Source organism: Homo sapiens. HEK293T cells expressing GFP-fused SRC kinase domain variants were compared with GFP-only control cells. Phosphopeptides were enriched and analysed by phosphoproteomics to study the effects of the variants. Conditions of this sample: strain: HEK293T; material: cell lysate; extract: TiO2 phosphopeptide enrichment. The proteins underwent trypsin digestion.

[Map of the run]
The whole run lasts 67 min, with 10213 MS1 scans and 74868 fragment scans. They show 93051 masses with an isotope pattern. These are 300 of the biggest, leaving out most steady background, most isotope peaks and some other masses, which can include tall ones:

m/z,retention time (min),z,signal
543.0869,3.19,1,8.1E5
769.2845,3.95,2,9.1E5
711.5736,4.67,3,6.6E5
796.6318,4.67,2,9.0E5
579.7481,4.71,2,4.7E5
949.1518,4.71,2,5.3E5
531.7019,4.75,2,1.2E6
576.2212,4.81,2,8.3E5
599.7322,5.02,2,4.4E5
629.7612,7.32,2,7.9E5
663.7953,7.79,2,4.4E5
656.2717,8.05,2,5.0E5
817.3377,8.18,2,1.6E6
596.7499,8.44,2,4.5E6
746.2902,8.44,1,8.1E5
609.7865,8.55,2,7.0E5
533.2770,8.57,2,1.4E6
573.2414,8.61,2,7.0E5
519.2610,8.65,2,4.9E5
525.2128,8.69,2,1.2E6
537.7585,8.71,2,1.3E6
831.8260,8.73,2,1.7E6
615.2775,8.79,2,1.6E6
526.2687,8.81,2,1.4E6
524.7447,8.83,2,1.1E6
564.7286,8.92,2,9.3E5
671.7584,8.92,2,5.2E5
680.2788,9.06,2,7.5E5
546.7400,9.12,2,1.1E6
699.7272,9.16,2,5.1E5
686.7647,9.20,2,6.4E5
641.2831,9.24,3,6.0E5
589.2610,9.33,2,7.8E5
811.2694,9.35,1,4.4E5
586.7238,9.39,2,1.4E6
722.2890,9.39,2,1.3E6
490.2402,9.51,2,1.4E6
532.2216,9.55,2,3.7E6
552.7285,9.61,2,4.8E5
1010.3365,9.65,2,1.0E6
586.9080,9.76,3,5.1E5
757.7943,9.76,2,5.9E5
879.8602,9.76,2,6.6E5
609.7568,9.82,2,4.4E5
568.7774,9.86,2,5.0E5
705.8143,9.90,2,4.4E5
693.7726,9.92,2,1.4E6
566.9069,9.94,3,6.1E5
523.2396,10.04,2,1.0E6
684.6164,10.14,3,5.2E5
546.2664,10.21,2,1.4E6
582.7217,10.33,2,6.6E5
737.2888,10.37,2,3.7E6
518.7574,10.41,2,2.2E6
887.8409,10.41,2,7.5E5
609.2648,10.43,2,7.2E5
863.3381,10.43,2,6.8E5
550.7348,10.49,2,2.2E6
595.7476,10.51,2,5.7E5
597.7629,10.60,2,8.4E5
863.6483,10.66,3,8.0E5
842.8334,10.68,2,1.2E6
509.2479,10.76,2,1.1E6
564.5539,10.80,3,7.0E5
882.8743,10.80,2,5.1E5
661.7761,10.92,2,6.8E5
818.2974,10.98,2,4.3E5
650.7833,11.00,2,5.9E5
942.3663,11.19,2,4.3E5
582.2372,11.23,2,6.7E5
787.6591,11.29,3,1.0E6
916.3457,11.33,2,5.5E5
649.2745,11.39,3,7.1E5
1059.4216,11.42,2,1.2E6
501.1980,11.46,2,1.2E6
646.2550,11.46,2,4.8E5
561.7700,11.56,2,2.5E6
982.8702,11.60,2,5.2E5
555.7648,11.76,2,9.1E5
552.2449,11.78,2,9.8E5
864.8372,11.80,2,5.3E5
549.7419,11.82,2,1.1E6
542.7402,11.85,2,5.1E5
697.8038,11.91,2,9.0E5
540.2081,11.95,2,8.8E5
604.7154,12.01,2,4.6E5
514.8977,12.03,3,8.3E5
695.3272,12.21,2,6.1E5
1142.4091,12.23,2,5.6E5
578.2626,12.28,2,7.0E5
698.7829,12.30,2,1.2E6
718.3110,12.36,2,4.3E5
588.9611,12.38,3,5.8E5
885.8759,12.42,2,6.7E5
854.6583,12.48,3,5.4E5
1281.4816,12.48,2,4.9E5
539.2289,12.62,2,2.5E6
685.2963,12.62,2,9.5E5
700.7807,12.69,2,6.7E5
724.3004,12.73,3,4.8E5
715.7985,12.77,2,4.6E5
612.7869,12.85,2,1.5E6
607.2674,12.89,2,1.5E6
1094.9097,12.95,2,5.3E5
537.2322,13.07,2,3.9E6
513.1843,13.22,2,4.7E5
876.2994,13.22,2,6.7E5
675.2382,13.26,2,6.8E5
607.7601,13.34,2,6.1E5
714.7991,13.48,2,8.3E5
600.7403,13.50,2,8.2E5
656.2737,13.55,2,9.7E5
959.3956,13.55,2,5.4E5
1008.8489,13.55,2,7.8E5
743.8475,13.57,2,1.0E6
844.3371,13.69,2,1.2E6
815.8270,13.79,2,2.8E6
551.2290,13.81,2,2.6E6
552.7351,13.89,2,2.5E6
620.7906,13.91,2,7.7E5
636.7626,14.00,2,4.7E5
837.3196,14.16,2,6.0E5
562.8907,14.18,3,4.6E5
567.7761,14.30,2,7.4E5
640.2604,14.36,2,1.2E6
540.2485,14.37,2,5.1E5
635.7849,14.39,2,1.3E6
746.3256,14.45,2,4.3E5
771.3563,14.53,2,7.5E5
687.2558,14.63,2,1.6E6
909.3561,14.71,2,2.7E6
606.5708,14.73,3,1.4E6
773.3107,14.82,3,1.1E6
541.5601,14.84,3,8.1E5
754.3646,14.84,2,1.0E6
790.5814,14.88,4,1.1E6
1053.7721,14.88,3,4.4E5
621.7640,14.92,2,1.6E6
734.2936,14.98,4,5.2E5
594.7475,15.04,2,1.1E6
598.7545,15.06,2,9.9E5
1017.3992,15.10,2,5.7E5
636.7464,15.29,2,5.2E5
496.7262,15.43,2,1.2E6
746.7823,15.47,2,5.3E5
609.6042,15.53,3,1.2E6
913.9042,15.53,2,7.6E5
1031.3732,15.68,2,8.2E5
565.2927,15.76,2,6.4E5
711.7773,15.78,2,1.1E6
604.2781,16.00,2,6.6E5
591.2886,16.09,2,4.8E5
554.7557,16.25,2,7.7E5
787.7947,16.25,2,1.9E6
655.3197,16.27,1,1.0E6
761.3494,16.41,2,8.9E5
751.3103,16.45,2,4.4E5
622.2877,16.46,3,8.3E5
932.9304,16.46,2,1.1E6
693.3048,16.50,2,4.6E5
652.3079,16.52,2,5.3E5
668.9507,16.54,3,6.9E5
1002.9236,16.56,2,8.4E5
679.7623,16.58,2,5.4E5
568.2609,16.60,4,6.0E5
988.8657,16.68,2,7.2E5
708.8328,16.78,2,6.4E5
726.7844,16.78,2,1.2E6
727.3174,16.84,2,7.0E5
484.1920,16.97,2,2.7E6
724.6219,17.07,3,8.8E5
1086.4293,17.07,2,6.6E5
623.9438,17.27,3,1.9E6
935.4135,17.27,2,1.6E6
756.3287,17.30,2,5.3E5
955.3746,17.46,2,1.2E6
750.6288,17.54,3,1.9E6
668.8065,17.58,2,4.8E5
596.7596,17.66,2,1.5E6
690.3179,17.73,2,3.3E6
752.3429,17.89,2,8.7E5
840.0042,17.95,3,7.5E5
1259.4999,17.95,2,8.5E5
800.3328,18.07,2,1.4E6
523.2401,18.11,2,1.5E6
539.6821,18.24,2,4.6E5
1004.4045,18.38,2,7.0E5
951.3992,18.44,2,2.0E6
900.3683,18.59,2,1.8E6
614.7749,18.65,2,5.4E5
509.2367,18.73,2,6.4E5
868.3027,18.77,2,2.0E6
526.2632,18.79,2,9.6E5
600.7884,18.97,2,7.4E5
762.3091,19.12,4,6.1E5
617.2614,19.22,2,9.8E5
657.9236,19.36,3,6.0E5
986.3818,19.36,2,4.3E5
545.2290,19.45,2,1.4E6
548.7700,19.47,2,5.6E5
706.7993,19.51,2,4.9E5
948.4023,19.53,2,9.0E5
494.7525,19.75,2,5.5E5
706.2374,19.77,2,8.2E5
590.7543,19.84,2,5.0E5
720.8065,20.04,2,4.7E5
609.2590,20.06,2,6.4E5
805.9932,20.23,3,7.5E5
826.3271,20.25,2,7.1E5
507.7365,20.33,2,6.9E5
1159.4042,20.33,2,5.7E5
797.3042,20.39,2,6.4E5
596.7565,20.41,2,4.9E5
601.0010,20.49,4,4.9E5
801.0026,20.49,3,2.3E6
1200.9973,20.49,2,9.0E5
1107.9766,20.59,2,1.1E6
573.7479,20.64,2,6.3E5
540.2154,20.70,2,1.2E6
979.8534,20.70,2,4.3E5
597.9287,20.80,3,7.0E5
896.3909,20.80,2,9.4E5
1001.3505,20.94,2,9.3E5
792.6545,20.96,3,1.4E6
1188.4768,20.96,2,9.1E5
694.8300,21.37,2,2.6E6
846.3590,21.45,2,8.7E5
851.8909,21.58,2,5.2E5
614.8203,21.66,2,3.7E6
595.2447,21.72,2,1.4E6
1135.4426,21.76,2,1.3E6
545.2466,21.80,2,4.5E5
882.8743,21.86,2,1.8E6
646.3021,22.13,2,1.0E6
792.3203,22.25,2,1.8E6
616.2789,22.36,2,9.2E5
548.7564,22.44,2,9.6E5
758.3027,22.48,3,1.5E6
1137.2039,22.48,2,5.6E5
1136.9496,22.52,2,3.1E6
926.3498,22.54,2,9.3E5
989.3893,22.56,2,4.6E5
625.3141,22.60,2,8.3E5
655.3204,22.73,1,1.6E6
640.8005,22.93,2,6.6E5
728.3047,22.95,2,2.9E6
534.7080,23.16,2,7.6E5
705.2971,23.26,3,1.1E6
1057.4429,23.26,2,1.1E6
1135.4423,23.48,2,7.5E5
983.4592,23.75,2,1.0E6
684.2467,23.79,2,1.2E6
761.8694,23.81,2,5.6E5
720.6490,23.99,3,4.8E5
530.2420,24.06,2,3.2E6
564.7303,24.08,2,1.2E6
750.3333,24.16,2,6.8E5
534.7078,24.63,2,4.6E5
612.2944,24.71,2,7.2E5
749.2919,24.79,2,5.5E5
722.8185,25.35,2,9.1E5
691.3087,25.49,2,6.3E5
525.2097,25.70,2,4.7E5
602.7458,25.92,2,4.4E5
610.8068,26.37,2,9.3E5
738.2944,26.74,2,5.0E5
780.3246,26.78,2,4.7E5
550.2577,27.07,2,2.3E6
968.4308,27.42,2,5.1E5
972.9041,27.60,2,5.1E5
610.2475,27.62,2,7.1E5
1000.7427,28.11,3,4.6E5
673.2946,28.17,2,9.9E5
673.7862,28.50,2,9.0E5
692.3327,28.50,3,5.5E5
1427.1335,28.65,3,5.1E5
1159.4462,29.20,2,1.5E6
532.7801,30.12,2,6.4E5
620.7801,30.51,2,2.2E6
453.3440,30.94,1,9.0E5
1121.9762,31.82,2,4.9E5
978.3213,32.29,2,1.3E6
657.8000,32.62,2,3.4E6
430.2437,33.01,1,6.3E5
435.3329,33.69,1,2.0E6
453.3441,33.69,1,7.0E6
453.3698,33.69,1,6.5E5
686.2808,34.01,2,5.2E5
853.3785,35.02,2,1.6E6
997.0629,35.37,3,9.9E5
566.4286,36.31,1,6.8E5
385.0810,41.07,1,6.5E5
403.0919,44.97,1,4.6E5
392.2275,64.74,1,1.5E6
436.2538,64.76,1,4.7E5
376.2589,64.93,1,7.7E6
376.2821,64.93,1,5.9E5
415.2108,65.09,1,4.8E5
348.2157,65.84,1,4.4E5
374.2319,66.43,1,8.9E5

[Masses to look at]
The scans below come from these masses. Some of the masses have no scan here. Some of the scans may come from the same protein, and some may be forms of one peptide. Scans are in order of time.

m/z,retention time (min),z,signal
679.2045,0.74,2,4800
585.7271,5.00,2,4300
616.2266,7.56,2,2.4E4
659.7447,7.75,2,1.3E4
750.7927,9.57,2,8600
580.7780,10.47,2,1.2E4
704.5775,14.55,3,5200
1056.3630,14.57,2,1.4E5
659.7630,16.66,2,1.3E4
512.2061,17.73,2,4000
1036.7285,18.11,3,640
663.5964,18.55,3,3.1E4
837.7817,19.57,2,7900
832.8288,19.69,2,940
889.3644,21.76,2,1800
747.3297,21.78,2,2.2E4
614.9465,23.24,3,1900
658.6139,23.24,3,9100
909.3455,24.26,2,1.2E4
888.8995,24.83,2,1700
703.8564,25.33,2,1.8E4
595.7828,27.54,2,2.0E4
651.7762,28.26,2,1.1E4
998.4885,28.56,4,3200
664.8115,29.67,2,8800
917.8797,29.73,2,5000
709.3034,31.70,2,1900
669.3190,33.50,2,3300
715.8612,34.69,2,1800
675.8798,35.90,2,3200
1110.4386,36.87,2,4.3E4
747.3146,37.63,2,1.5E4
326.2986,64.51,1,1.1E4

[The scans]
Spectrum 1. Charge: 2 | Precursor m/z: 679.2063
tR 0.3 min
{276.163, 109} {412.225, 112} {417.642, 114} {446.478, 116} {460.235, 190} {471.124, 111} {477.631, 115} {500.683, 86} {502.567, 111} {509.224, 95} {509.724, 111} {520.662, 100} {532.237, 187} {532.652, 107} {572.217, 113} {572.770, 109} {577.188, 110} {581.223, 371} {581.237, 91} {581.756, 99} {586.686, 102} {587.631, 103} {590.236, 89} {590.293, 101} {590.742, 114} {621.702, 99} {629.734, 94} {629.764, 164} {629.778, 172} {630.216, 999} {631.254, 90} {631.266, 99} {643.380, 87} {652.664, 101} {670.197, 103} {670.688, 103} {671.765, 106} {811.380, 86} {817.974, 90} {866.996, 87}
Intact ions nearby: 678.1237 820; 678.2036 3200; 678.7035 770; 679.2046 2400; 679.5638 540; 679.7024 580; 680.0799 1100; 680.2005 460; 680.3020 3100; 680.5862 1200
Identified fragments: none made
Likeliest peptide: no peptide assigned

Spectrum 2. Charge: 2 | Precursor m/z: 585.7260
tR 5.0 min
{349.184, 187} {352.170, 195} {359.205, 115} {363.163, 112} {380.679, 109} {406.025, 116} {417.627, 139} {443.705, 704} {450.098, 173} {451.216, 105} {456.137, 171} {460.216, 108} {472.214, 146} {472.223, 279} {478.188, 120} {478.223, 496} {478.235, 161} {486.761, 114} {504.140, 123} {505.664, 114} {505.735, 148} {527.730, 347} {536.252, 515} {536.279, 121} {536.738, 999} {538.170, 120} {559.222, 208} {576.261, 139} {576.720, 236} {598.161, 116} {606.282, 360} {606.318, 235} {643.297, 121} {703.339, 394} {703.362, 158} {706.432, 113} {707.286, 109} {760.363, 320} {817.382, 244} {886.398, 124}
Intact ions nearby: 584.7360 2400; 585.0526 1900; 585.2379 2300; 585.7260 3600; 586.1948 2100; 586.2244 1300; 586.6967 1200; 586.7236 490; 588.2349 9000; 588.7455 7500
Identified fragments: y3+ at 349.18, y6++ at 352.17, y7++ at 380.68, y9-H3PO4++ at 443.71, b5-H2O+ at 450.10, y4-H2O+ at 460.22, y10-H3PO4++ at 472.21, y4+ at 478.22, prec-H3PO4++ at 536.74, prec-H2O++ at 576.72, y5+ at 606.28, y6+ at 703.34, y7+ at 760.36, y8+ at 817.38, y9-H3PO4+ at 886.40
Likeliest peptide: EGS[+79.9663]GGPQESSR
Certainty: 0.99

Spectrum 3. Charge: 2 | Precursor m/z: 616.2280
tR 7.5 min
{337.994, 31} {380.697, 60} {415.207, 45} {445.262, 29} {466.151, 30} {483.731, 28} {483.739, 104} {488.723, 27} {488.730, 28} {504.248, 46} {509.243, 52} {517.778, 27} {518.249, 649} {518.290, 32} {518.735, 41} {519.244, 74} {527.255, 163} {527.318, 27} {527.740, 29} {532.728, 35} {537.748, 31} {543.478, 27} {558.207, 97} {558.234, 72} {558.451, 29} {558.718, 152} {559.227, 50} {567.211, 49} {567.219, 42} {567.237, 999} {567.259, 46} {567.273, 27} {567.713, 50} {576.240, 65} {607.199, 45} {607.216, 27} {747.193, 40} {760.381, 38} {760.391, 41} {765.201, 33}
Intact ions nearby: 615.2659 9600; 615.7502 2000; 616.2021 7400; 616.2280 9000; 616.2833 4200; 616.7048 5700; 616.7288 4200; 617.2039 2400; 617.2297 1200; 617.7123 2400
Identified fragments: y6++ at 380.70, y7-H3PO4++ at 415.21, y3+ at 445.26, y8-H3PO4++ at 483.74, y8++ at 532.73, prec-H3PO4++ at 567.24, prec-H2O++ at 607.22, y6+ at 760.39
Likeliest peptide: S[+79.9663]HS[+79.9663]PMSNRR
Certainty: 0.85

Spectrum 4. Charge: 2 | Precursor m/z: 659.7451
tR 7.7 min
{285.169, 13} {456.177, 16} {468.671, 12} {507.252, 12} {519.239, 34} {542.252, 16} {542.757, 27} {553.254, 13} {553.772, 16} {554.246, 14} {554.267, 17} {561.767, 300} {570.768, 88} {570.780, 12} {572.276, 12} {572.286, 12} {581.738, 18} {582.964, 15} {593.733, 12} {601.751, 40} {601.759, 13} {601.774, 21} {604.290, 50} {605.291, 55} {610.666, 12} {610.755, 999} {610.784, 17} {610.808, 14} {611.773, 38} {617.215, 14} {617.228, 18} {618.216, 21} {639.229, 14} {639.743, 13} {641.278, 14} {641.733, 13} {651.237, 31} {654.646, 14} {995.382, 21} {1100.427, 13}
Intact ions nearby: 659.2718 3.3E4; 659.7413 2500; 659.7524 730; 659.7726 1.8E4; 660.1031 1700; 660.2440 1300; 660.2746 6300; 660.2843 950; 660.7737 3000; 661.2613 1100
Identified fragments: y5+ at 604.29, prec-H3PO4++ at 610.76, b5-H3PO4+ at 617.22, prec-NH3++ at 651.24, y8+ at 995.38
Likeliest peptide: S[+79.9663]RSHS[+79.9663]PMSNR
Certainty: 0.50
Could also be: SRS[+79.9663]HS[+79.9663]PMSNR (0.05)
The doubt is over which residue is modified.

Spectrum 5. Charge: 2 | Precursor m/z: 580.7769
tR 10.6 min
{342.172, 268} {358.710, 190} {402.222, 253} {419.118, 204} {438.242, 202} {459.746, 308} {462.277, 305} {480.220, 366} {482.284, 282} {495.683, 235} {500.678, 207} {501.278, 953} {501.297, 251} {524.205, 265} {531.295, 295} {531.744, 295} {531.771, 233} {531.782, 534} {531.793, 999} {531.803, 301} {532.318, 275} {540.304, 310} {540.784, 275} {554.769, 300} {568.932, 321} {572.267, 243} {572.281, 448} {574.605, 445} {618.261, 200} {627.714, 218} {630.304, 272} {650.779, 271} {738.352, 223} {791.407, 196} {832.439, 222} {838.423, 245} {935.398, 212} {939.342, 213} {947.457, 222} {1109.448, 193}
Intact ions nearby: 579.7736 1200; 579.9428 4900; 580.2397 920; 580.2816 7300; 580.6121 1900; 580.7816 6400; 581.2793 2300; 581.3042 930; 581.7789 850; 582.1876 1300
Identified fragments: y3-NH3+ at 342.17, prec-H3PO4++ at 531.79, prec-NH3++ at 572.27, b5+ at 618.26, b8-H3PO4+ at 791.41, y8+ at 935.40
Likeliest peptide: KPS[+79.9663]PQPSSPR
Certainty: 0.60
Could also be: KPSPQPSS[+79.9663]PR (0.25); KPSPQPS[+79.9663]SPR (0.05)
The doubt is over which residue is modified.

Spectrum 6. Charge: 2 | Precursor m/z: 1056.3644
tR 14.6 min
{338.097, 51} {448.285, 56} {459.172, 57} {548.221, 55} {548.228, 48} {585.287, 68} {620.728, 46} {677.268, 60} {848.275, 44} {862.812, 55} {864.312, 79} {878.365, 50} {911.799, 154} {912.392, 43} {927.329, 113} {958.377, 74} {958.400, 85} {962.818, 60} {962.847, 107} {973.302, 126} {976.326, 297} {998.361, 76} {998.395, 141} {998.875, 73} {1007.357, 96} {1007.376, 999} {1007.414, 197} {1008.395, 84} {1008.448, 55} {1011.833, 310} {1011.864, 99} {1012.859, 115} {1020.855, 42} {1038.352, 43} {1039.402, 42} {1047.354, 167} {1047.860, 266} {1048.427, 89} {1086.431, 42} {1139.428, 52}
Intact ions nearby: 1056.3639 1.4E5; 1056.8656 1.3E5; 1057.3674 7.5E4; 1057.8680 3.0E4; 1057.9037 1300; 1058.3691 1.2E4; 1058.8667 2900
Identified fragments: int(EEEA) at 459.17, y5+ at 548.22, b4+ at 585.29, y6+ at 677.27, b13-H3PO4++ at 862.81, b6-NH3+ at 864.31, b13++ at 911.80, b7-H3PO4+ at 912.39, b14-H3PO4++ at 927.33, b15-H3PO4++ at 962.85, y8+ at 973.30, b14++ at 976.33, prec-H3PO4++ at 1007.38, b15++ at 1011.83, prec-H2O++ at 1047.35, prec-NH3++ at 1047.86, b8+ at 1139.43
Likeliest peptide: RQYHES[+79.9663]EEES[+79.9663]EEEEAA
Certainty: 0.85
Could also be: RQY[+79.9663]HESEEES[+79.9663]EEEEAA (0.10)
The doubt is over which residue is modified.

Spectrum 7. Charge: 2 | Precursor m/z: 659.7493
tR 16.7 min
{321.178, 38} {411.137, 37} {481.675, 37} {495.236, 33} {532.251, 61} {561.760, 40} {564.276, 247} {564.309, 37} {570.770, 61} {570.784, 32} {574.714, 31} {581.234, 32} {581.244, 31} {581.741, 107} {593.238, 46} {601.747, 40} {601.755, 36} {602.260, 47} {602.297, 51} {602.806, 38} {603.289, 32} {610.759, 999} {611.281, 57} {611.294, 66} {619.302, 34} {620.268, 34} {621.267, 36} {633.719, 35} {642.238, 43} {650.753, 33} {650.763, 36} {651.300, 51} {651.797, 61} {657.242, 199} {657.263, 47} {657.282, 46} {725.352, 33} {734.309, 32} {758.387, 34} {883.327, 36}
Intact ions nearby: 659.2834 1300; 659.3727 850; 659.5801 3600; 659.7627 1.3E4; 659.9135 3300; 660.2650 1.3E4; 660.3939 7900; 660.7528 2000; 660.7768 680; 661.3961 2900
Identified fragments: b3+ at 411.14, y4+ at 564.28, prec-H3PO4++ at 610.76, prec-H2O++ at 650.75, b5-H3PO4+ at 657.24, b7-H3PO4+ at 883.33
Likeliest peptide: S[+79.9663]RSYT[+79.9663]PEYR
Certainty: 0.35
Could also be: SRSY[+79.9663]T[+79.9663]PEYR (0.15); SRS[+79.9663]YT[+79.9663]PEYR (0.15); S[+79.9663]RSY[+79.9663]TPEYR (0.10)
The doubt is over which residue is modified.

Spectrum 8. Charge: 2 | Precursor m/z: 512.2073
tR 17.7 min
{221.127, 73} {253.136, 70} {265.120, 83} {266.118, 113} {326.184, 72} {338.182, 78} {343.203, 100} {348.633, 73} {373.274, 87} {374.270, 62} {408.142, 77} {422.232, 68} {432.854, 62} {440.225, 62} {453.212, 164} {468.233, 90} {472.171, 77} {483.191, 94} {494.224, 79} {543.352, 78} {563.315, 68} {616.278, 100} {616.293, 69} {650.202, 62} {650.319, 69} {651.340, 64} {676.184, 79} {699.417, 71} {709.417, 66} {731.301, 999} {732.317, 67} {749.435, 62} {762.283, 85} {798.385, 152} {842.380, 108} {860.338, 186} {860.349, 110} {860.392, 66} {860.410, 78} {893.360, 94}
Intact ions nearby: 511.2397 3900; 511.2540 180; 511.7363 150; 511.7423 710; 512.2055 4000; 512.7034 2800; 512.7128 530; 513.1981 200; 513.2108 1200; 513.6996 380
Identified fragments: a2+ at 265.12, y2+ at 338.18, b3+ at 408.14, y3+ at 453.21, y4+ at 616.28, y5+ at 731.30, y6+ at 860.34
Likeliest peptide: YEDYDYR
Certainty: 0.99

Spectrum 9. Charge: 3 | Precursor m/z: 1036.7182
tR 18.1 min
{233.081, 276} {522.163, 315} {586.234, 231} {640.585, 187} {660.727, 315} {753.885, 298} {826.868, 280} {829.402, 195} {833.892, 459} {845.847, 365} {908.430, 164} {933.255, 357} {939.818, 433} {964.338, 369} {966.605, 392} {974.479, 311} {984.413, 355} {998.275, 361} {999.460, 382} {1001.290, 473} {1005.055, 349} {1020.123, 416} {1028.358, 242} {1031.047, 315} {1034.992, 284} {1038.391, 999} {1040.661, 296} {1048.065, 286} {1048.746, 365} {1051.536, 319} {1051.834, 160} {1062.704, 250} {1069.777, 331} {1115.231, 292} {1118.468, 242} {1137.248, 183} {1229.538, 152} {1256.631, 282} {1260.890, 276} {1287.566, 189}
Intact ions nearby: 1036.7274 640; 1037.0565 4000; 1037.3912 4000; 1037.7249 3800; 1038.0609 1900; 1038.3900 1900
Identified fragments: y14++ at 845.85, prec-NH3+++ at 1031.05
Likeliest peptide: C[+57.0215]DC[+57.0215]DHSDGC[+57.0215]DPVHGRC[+57.0215]QC[+57.0215]QAGWM[+15.9949]GAR
Certainty: 0.15
Could also be: GNSVEELEEMDSQDAEMTNTT[+79.9663]EPMDHS selected as M+2 (0.10); GNSVEELEEMDSQDAEMTNT[+79.9663]TEPMDHS selected as M+2 (0.05)

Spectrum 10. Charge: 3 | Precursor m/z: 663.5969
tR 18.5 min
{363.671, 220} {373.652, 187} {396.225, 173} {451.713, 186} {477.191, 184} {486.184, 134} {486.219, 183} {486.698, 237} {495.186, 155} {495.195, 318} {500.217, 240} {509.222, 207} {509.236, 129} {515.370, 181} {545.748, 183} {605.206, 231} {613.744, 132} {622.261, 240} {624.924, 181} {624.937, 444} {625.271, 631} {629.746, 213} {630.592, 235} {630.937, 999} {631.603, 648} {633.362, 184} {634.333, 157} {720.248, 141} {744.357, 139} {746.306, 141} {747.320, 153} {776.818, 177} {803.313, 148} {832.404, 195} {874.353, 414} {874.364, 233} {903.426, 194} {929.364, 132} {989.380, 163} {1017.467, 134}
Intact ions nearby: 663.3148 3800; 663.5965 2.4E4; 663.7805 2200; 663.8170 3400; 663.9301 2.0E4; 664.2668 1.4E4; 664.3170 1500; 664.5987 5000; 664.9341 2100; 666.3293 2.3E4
Identified fragments: b6++ at 373.65, y8-H3PO4++ at 451.71, b9-H2O++ at 486.18, b9++ at 495.20, y9-H3PO4++ at 509.22, b11-H2O++ at 605.21, b12-H3PO4++ at 629.75, prec-H3PO4+++ at 630.94, y6-H2O+ at 744.36, b7+ at 803.31, b8+ at 874.35, y7+ at 929.36, b9+ at 989.38
Likeliest peptide: DTREEDGADAS[+79.9663]EEDLTR
Certainty: 0.55
Could also be: DTREEDGADASEEDLT[+79.9663]R (0.35)
The doubt is over which residue is modified.

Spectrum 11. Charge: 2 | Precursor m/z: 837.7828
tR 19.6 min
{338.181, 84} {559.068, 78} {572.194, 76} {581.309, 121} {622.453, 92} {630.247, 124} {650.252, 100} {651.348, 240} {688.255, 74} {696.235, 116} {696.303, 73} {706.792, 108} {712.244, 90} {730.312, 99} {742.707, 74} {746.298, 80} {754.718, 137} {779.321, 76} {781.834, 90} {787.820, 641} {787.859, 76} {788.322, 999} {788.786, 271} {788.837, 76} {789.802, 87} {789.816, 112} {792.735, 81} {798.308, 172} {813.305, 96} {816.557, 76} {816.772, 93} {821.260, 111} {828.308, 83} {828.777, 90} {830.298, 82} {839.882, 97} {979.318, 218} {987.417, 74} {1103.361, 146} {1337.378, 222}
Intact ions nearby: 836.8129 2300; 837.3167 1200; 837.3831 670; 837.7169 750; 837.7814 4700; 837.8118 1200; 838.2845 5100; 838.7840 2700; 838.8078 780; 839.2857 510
Identified fragments: y2+ at 338.18, b4+ at 572.19, y8++ at 630.25, y4+ at 696.24, prec-H3PO4++ at 788.79, prec-H2O++ at 828.78, b7+ at 979.32, y7+ at 1103.36, b9+ at 1337.38
Likeliest peptide: GY[+79.9663]DRYEDY[+79.9663]DYR
Certainty: 0.90

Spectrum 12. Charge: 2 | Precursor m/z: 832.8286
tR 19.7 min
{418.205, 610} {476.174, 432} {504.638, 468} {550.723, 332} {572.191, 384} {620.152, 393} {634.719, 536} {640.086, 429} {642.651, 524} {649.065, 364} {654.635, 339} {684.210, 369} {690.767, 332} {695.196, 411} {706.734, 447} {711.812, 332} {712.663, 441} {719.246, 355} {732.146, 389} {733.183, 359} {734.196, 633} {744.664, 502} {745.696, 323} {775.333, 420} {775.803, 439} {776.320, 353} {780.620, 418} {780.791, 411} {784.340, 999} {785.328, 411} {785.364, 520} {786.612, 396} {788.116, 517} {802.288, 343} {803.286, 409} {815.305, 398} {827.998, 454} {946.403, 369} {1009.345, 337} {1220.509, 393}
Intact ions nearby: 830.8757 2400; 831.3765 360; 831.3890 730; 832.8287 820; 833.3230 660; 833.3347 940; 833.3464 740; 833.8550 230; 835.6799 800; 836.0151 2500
Identified fragments: y3+ at 418.21, b6-H2O+ at 572.19, b7+ at 719.25, y13++ at 775.80, b8-H2O+ at 802.29, y7+ at 946.40
Likeliest peptide: NEDSGSETAY[+79.9663]LENR
Certainty: 0.40
Could also be: NEDSGSET[+79.9663]AYLENR (0.20)
The doubt is over which residue is modified.

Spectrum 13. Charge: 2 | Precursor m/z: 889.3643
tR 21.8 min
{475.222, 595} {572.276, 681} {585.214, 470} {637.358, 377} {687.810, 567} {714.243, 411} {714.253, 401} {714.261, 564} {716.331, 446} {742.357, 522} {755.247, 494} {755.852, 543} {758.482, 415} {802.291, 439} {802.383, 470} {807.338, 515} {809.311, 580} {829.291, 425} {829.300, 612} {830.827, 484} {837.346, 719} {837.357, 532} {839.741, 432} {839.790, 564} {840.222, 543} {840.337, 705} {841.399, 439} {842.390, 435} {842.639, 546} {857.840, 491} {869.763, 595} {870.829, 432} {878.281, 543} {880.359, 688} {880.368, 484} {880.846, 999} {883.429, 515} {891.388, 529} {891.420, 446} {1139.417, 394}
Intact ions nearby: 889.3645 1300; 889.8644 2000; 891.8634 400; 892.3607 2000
Identified fragments: y4+ at 475.22, y5+ at 572.28, y7+ at 716.33, prec-H2O++ at 880.36, prec-NH3++ at 880.85
Likeliest peptide: GVYGQES[+79.9663]GGFSGPGENR
Certainty: 0.30
Could also be: GVY[+79.9663]GQESGGFSGPGENR (0.25)
The doubt is over which residue is modified.

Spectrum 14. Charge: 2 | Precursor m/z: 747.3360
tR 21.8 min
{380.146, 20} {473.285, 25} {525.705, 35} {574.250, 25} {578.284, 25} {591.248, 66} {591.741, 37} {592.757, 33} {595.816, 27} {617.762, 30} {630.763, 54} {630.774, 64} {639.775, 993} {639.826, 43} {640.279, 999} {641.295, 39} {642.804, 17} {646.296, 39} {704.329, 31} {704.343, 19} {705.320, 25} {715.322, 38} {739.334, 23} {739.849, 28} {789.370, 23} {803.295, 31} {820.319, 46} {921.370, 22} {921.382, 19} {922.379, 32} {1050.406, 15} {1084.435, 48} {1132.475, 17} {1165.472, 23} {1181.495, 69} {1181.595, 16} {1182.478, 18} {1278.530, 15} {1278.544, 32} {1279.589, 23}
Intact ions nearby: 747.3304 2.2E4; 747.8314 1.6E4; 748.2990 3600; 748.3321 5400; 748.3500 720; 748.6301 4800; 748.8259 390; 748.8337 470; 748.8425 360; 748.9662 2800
Identified fragments: int(YTD) at 380.15, int(PPYTD) at 574.25, y9++ at 591.25, y10-H2O++ at 630.77, y10++ at 639.78, y10++ 13C at 640.28, b7+ at 789.37, y6-NH3+ at 803.30, y6+ at 820.32, y7+ at 921.37, y8+ at 1084.44, y9+ at 1181.50, y10+ at 1278.54
Likeliest peptide: SKPPYTDY[+79.9663]VSTR
Certainty: 0.99

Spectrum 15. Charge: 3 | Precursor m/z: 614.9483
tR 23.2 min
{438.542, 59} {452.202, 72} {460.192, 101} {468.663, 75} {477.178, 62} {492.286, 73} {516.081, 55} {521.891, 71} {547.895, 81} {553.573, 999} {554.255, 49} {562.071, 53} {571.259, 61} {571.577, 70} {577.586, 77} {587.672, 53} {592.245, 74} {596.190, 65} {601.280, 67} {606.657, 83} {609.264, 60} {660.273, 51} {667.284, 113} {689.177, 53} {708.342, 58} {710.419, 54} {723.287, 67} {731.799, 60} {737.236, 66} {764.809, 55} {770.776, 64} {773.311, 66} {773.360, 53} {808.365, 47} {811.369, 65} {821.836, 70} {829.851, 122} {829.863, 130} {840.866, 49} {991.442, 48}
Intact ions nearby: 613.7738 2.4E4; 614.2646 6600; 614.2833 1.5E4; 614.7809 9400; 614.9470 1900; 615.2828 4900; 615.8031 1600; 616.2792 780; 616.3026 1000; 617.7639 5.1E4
Identified fragments: y6++ at 452.20, b5-H2O+ at 492.29, y13+++ at 553.57, prec-NH3+++ at 609.26, y10++ at 667.28, y11-NH3++ at 723.29, y11++ at 731.80, y13++ at 829.85
Likeliest peptide: IAPVENDNSY[+79.9663]DELKR
Certainty: 0.85

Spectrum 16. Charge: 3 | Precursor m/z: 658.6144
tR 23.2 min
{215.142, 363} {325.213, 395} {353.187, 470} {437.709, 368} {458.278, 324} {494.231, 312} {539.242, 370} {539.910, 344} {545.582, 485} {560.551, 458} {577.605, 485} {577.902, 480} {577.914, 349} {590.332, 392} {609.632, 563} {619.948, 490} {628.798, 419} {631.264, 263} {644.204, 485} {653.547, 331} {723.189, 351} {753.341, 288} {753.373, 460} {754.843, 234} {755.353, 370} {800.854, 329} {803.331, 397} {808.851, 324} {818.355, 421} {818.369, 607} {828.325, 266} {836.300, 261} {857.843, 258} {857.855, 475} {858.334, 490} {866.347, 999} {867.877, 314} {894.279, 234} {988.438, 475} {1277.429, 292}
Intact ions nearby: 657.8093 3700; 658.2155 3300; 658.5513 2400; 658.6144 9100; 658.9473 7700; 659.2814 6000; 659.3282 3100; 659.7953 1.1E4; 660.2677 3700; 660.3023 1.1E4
Identified fragments: none made
Likeliest peptide: no confident match

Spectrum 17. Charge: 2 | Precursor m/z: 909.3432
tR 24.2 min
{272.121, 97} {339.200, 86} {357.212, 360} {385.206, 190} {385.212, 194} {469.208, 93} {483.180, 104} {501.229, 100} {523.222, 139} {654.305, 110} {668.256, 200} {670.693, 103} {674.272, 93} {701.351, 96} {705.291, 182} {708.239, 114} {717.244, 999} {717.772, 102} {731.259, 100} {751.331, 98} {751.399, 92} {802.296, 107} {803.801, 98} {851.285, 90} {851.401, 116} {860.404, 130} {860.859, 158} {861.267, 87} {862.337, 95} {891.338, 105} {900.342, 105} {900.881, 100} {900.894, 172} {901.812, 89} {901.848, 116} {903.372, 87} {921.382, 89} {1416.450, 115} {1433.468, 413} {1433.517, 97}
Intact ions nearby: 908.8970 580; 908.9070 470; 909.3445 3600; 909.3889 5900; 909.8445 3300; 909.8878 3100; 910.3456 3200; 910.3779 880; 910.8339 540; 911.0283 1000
Identified fragments: b3+ at 272.12, a4+ at 357.21, b4+ at 385.21, y12-H3PO4++ at 668.26, y12-H2O++ at 708.24, y12++ at 717.24, y14++ at 802.30, y15-NH3++ at 851.29, prec-H2O++ at 900.34, y12-NH3+ at 1416.45, y12+ at 1433.47
Likeliest peptide: VDGIPNDSS[+79.9663]DSEMEDK
Certainty: 0.20
Could also be: VDGIPNDS[+79.9663]SDSEMEDK (0.20); VDGIPNDSSDS[+79.9663]EMEDK (0.20)
The doubt is over which residue is modified.

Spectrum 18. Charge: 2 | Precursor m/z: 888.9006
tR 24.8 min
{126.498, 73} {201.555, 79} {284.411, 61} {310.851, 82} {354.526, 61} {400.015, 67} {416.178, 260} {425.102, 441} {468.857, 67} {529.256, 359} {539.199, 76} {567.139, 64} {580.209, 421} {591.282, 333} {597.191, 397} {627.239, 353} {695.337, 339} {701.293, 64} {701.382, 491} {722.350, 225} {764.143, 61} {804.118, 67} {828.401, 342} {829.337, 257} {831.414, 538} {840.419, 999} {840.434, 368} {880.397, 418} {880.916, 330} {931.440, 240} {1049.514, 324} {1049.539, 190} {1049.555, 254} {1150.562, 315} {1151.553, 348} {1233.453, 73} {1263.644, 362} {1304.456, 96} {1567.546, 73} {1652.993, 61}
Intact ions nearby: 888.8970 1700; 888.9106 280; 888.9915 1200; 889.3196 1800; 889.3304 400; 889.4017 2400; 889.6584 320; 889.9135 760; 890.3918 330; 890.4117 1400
Identified fragments: b5-H3PO4+ at 416.18, b6+ at 627.24, b8+ at 829.34, y8-NH3+ at 931.44, y9+ at 1049.51, y10+ at 1150.56, y11+ at 1263.64
Likeliest peptide: S[+79.9663]SSTALTTNVTEQTEK
Certainty: 0.75
Could also be: SS[+79.9663]STALTTNVTEQTEK (0.05)
The doubt is over which residue is modified.

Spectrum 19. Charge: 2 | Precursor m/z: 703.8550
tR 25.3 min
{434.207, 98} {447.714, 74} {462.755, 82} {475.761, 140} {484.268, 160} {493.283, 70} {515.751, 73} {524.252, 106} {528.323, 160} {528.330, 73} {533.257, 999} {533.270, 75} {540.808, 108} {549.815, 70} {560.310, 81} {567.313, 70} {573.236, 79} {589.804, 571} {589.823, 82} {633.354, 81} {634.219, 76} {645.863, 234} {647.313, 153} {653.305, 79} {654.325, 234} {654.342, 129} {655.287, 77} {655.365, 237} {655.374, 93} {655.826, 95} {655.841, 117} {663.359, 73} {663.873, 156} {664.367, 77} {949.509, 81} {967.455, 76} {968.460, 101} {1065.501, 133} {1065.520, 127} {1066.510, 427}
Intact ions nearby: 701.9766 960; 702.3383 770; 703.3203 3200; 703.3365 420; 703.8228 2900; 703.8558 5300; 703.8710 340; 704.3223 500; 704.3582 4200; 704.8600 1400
Identified fragments: y7++ at 434.21, y9-H3PO4++ at 484.27, y9-H2O++ at 524.25, y4+ at 528.32, y9++ at 533.26, y10-H3PO4++ at 540.81, y10++ at 589.80, y11++ at 647.31, y8+ at 968.46, y9+ at 1065.50
Likeliest peptide: LDIPTGTT[+79.9663]PQRK
Certainty: 0.75
Could also be: LDIPTGT[+79.9663]TPQRK (0.15); LDIPT[+79.9663]GTTPQRK (0.05)
The doubt is over which residue is modified.

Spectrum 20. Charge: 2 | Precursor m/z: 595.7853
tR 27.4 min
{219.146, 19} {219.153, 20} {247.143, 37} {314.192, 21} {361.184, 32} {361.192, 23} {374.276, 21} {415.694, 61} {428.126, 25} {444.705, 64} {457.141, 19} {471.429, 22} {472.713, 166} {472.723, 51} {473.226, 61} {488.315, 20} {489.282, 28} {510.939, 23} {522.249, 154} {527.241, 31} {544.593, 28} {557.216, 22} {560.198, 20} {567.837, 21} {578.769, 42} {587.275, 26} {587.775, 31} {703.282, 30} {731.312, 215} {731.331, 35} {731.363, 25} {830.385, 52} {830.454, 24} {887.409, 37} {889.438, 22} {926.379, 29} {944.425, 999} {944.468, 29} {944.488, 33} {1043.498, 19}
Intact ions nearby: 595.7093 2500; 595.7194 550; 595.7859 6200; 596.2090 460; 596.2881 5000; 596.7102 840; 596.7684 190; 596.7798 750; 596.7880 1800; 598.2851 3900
Identified fragments: a2+ at 219.15, b2+ at 247.14, b4+ at 361.18, y7++ at 415.69, y9++ at 472.71, y10++ at 522.25, prec-NH3++ at 587.28, prec-NH3++ 13C at 587.78, b6+ at 703.28, y6+ at 731.31, y7+ at 830.39, y8+ at 887.41, y9+ at 944.43, y10+ at 1043.50
Likeliest peptide: FVGGVY[+79.9663]GGNIK
Certainty: 0.99

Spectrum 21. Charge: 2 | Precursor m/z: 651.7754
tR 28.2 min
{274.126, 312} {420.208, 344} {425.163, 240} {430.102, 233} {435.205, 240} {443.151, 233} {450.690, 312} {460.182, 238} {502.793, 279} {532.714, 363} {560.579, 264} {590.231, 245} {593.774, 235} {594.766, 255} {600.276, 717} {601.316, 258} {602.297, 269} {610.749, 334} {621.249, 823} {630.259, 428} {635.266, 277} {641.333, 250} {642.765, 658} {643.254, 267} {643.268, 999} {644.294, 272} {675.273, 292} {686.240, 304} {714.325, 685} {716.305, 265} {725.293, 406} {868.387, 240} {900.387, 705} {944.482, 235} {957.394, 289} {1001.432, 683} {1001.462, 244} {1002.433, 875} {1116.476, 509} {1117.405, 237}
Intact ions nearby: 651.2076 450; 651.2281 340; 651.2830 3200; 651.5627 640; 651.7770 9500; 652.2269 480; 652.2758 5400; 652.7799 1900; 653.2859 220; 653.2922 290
Identified fragments: y7++ at 450.69, b4+ at 460.18, y4+ at 600.28, prec-H2O++ at 642.77, prec-NH3++ at 643.25, prec-H2O++ 13C at 643.27, b6-NH3+ at 686.24, y5+ at 714.33, y7+ at 900.39, y8+ at 1001.43, y9+ at 1116.48
Likeliest peptide: WDTGENPIY[+79.9663]K
Certainty: 0.99

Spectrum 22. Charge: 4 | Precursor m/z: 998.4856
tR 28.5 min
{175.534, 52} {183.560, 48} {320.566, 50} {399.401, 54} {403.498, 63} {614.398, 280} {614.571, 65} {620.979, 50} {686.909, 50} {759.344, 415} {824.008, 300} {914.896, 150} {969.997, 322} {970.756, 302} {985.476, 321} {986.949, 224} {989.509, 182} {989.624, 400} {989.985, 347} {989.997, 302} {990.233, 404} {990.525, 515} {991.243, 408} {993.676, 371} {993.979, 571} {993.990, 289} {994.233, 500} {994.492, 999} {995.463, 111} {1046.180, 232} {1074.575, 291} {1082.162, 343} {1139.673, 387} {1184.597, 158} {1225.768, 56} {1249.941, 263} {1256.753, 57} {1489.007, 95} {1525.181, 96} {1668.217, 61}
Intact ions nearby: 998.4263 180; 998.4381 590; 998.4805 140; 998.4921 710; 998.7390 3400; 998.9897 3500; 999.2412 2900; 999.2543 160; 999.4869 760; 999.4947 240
Identified fragments: none made
Likeliest peptide: unknown

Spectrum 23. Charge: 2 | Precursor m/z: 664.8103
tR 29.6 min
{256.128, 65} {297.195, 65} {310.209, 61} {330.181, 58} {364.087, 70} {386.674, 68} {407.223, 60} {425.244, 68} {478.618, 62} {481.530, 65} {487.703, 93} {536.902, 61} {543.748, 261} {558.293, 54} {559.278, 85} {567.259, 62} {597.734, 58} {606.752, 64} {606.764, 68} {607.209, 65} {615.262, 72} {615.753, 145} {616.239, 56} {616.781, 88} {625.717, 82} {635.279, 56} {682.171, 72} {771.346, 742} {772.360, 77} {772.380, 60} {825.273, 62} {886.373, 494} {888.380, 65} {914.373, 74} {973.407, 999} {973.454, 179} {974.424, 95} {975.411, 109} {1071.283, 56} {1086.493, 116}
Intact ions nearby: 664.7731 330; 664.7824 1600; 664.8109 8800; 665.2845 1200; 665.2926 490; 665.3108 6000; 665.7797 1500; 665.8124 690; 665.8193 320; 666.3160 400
Identified fragments: b4-H2O+ at 425.24, y9++ at 543.75, y6+ at 771.35, y7+ at 886.37, y8+ at 973.41, y9+ at 1086.49
Likeliest peptide: ELISDPY[+79.9663]GNLK
Certainty: 0.90

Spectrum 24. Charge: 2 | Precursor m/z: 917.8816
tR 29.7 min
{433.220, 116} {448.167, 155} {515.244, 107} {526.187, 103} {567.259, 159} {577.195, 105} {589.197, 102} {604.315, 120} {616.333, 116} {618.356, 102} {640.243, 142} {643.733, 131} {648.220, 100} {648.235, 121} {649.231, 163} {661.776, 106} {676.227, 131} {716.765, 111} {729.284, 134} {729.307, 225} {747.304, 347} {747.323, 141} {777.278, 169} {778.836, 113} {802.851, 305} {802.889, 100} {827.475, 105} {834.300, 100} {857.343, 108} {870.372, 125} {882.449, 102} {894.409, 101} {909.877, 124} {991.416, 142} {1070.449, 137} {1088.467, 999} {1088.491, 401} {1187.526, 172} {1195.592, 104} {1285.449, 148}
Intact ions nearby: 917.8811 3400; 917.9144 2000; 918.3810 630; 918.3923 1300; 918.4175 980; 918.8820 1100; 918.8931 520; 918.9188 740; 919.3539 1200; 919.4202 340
Identified fragments: b6+ at 648.24, y4+ at 676.23, b7-H2O+ at 729.28, b7+ at 747.30, y5+ at 777.28, y7+ at 991.42, y8-H2O+ at 1070.45, y8+ at 1088.47, y9+ at 1187.53
Likeliest peptide: AC[+57.0215]ASEEVPTLTY[+79.9663]EER
Certainty: 0.90

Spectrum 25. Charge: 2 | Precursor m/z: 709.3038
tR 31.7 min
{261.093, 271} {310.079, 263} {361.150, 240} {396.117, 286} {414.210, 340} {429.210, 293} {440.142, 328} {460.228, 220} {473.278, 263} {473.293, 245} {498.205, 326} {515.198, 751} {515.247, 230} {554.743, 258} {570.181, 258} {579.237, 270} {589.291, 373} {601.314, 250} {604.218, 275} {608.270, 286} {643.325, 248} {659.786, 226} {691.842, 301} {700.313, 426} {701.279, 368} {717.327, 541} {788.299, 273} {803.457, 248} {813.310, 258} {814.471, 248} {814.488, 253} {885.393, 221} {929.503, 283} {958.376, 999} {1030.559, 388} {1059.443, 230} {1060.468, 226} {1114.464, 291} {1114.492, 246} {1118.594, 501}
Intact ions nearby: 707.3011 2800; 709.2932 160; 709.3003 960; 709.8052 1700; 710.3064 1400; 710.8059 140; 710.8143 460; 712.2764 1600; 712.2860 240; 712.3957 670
Identified fragments: b4+ at 361.15, b5+ at 460.23, y3+ at 515.20, y9++ at 608.27, y4+ at 701.28, b7+ at 717.33, b8-H2O+ at 885.39, y6+ at 958.38, y8+ at 1114.46
Likeliest peptide: AMTGVEQWPY[+79.9663]R
Certainty: 0.99

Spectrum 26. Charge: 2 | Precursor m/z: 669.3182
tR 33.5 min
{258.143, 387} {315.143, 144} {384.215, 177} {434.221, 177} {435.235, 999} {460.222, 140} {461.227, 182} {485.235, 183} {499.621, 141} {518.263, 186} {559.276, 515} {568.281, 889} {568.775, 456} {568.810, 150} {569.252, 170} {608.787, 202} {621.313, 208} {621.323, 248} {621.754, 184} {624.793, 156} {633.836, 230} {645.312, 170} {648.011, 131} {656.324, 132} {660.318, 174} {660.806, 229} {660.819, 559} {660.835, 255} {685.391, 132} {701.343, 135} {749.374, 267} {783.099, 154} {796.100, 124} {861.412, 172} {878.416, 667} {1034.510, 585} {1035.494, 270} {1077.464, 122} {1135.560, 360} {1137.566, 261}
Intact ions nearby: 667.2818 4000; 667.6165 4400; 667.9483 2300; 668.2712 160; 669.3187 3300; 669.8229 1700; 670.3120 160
Relative to scan 25, the neutral mass is about 79.97 Da lighter. Shared peaks include scan 25's b5+. Moved by the same mass, divided by the ion's charge: that scan's y3+ to 435.24, y4+ to 621.31, y6+ to 878.42, y8+ to 1034.51, y9++ to 568.28.
Identified fragments: int(TGV) at 258.14, int(QW) at 315.14, y3+ at 435.24, b5+ at 460.22, y9-H2O++ at 559.28, y9++ at 568.28, y4+ at 621.31, y10-H2O++ at 624.79, prec-H2O++ at 660.32, prec-NH3++ at 660.81, y5+ at 749.37, y6+ at 878.42, y8+ at 1034.51, y9+ at 1135.56
Likeliest peptide: AMTGVEQWPYR
Certainty: 0.99

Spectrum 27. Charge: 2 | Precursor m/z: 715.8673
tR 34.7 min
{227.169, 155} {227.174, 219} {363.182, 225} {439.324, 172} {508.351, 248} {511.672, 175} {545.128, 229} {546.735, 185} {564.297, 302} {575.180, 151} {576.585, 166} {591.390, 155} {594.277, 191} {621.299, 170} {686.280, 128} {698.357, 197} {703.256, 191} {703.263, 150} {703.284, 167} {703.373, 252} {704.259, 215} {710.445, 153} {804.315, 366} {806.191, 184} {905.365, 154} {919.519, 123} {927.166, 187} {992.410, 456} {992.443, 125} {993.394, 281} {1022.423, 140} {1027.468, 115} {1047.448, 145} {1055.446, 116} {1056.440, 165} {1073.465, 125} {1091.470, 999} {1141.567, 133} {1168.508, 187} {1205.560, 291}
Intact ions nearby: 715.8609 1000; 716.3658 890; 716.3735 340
Identified fragments: b2+ at 227.17, y3+ at 363.18, b4+ at 439.32, b5-H2O+ at 508.35, y5+ at 703.26, b7-H2O+ at 710.45, y6+ at 804.32, y7+ at 905.37, y8+ at 992.41, y9-H2O+ at 1073.47, y9+ at 1091.47
Likeliest peptide: LLIVSTTPY[+79.9663]SEK
Certainty: 0.99

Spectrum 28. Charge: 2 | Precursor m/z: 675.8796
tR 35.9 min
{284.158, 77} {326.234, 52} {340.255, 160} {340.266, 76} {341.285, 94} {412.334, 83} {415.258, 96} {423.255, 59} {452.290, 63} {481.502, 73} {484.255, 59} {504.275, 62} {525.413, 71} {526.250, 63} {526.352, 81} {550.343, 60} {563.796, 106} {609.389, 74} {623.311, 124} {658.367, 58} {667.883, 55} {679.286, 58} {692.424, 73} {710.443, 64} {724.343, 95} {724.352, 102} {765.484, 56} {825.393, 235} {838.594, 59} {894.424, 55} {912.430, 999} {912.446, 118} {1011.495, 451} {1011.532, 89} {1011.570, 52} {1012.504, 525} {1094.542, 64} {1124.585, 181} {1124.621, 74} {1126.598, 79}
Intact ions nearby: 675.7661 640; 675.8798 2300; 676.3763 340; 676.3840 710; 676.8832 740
Against scan 27, the neutral mass is about 79.98 Da lighter. Shifted by that mass: that scan's y6+ to 724.35, y7+ to 825.39, y8+ to 912.43, y9+ to 1011.50.
Identified fragments: b3+ at 340.26, y4+ at 526.25, b5+ at 526.35, b6-H2O+ at 609.39, y5+ at 623.31, b7-H2O+ at 710.44, y6+ at 724.35, y7+ at 825.39, y8-H2O+ at 894.42, y8+ at 912.43, y9+ at 1011.50, y9+ 13C at 1012.50, y10+ at 1124.59
Likeliest peptide: LLIVSTTPYSEK
Certainty: 0.99

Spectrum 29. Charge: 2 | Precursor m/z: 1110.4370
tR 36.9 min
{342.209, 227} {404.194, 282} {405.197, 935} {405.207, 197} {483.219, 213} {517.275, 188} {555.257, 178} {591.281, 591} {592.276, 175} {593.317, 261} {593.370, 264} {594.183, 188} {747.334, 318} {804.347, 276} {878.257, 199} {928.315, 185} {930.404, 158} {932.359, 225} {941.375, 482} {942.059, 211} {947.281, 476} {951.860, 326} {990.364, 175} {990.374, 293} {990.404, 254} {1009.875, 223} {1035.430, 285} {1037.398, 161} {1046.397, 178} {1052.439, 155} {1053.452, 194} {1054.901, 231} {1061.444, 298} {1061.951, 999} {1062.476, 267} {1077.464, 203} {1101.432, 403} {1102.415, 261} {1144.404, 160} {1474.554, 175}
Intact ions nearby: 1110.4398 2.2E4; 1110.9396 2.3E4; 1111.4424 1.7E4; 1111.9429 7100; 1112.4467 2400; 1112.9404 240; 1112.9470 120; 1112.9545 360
Identified fragments: a3+ at 342.21, int(QQF) at 404.19, y3+ at 405.20, b4+ at 517.28, y4+ at 591.28, b6+ at 747.33, b7+ at 804.35, b9-H3PO4+ at 930.40, prec-H3PO4++ at 1061.44, y8+ at 1077.46, prec-H2O++ at 1101.43
Likeliest peptide: IQQFDDGGS[+79.9663]DEEDIWEEK
Certainty: 0.90

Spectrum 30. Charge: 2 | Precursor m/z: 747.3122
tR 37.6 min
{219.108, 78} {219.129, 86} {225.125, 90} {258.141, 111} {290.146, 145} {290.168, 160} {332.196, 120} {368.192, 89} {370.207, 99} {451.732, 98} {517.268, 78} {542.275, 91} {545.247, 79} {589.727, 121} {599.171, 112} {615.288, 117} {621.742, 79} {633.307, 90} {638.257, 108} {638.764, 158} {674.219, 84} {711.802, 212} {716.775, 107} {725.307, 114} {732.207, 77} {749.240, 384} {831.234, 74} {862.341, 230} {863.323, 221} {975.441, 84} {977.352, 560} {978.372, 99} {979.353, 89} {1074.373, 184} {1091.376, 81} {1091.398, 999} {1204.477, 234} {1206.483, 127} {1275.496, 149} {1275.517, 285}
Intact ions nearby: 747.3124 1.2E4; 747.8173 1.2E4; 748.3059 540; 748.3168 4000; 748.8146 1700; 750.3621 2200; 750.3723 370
Identified fragments: y2-H2O+ at 258.14, b3+ at 290.15, int(FAL) at 332.20, b5+ at 517.27, b6-NH3+ at 615.29, y10++ at 638.26, y10++ 13C at 638.76, y11++ at 711.80, y5-NH3+ at 732.21, y5+ at 749.24, b9+ at 975.44, y7+ at 977.35, y8-NH3+ at 1074.37, y8+ at 1091.40, y9+ at 1204.48, y10+ at 1275.52
Likeliest peptide: AFALNDLDDY[+79.9663]EK
Certainty: 0.99

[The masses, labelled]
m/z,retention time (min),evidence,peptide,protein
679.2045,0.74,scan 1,unknown,-
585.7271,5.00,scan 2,EGS[+79.9663]GGPQESSR,PAK4
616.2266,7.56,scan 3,S[+79.9663]HS[+79.9663]PMSNRR,TRA2A
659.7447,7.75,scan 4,S[+79.9663]RSHS[+79.9663]PMSNR (uncertain),"TRA2A, if the peptide is right"
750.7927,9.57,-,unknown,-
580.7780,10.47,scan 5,KPS[+79.9663]PQPSSPR (site uncertain),CCNK
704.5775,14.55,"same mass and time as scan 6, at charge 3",RQYHES[+79.9663]EEES[+79.9663]EEEEAA (site uncertain),EIF1AD
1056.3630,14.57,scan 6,RQYHES[+79.9663]EEES[+79.9663]EEEEAA (site uncertain),EIF1AD
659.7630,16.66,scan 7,S[+79.9663]RSYT[+79.9663]PEYR (only a guess),"TRA2A, if the peptide is right"
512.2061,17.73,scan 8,YEDYDYR,TRA2A
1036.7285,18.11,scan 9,C[+57.0215]DC[+57.0215]DHSDGC[+57.0215]DPVHGRC[+57.0215]QC[+57.0215]QAGWM[+15.9949]GAR (only a guess),-
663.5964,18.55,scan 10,DTREEDGADAS[+79.9663]EEDLTR (site uncertain),ERICH1
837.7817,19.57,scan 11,GY[+79.9663]DRYEDY[+79.9663]DYR,TRA2A
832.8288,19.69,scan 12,NEDSGSETAY[+79.9663]LENR (only a guess),"CCDC14, if the peptide is right"
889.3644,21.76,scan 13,GVYGQES[+79.9663]GGFSGPGENR (only a guess),"EWSR1, if the peptide is right"
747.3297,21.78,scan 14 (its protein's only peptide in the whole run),SKPPYTDY[+79.9663]VSTR,CILK1 (rests on one peptide)
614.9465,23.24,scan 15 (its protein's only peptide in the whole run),IAPVENDNSY[+79.9663]DELKR,PSME4 (rests on one peptide)
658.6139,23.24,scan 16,unknown,-
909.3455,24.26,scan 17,VDGIPNDSS[+79.9663]DSEMEDK (only a guess),"YTHDC2, if the peptide is right"
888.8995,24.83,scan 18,S[+79.9663]SSTALTTNVTEQTEK (site uncertain),AHCTF1
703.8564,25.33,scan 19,LDIPTGTT[+79.9663]PQRK (site uncertain),KIF11
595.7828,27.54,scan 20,FVGGVY[+79.9663]GGNIK,PRPF38A
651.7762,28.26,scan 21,WDTGENPIY[+79.9663]K,ITGB1
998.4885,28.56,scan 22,unknown,-
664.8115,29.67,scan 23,ELISDPY[+79.9663]GNLK,RECQL5
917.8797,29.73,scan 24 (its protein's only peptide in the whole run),AC[+57.0215]ASEEVPTLTY[+79.9663]EER,LZTR1 (rests on one peptide)
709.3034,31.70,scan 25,AMTGVEQWPY[+79.9663]R,CCT3
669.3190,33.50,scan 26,AMTGVEQWPYR,CCT3
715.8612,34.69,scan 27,LLIVSTTPY[+79.9663]SEK,RUVBL2
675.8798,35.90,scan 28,LLIVSTTPYSEK,RUVBL2
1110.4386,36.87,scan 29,IQQFDDGGS[+79.9663]DEEDIWEEK,PPP6R3
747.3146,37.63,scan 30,AFALNDLDDY[+79.9663]EK,TTLL12
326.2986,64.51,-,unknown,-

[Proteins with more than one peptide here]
- Scans 3, 8 and 11: 3 peptides of Transformer-2 protein homolog alpha (TRA2A, Q13595). These scans cover residues 98-106 and 245-255 of its 282 residues. Scans 4 and 7 may belong here too.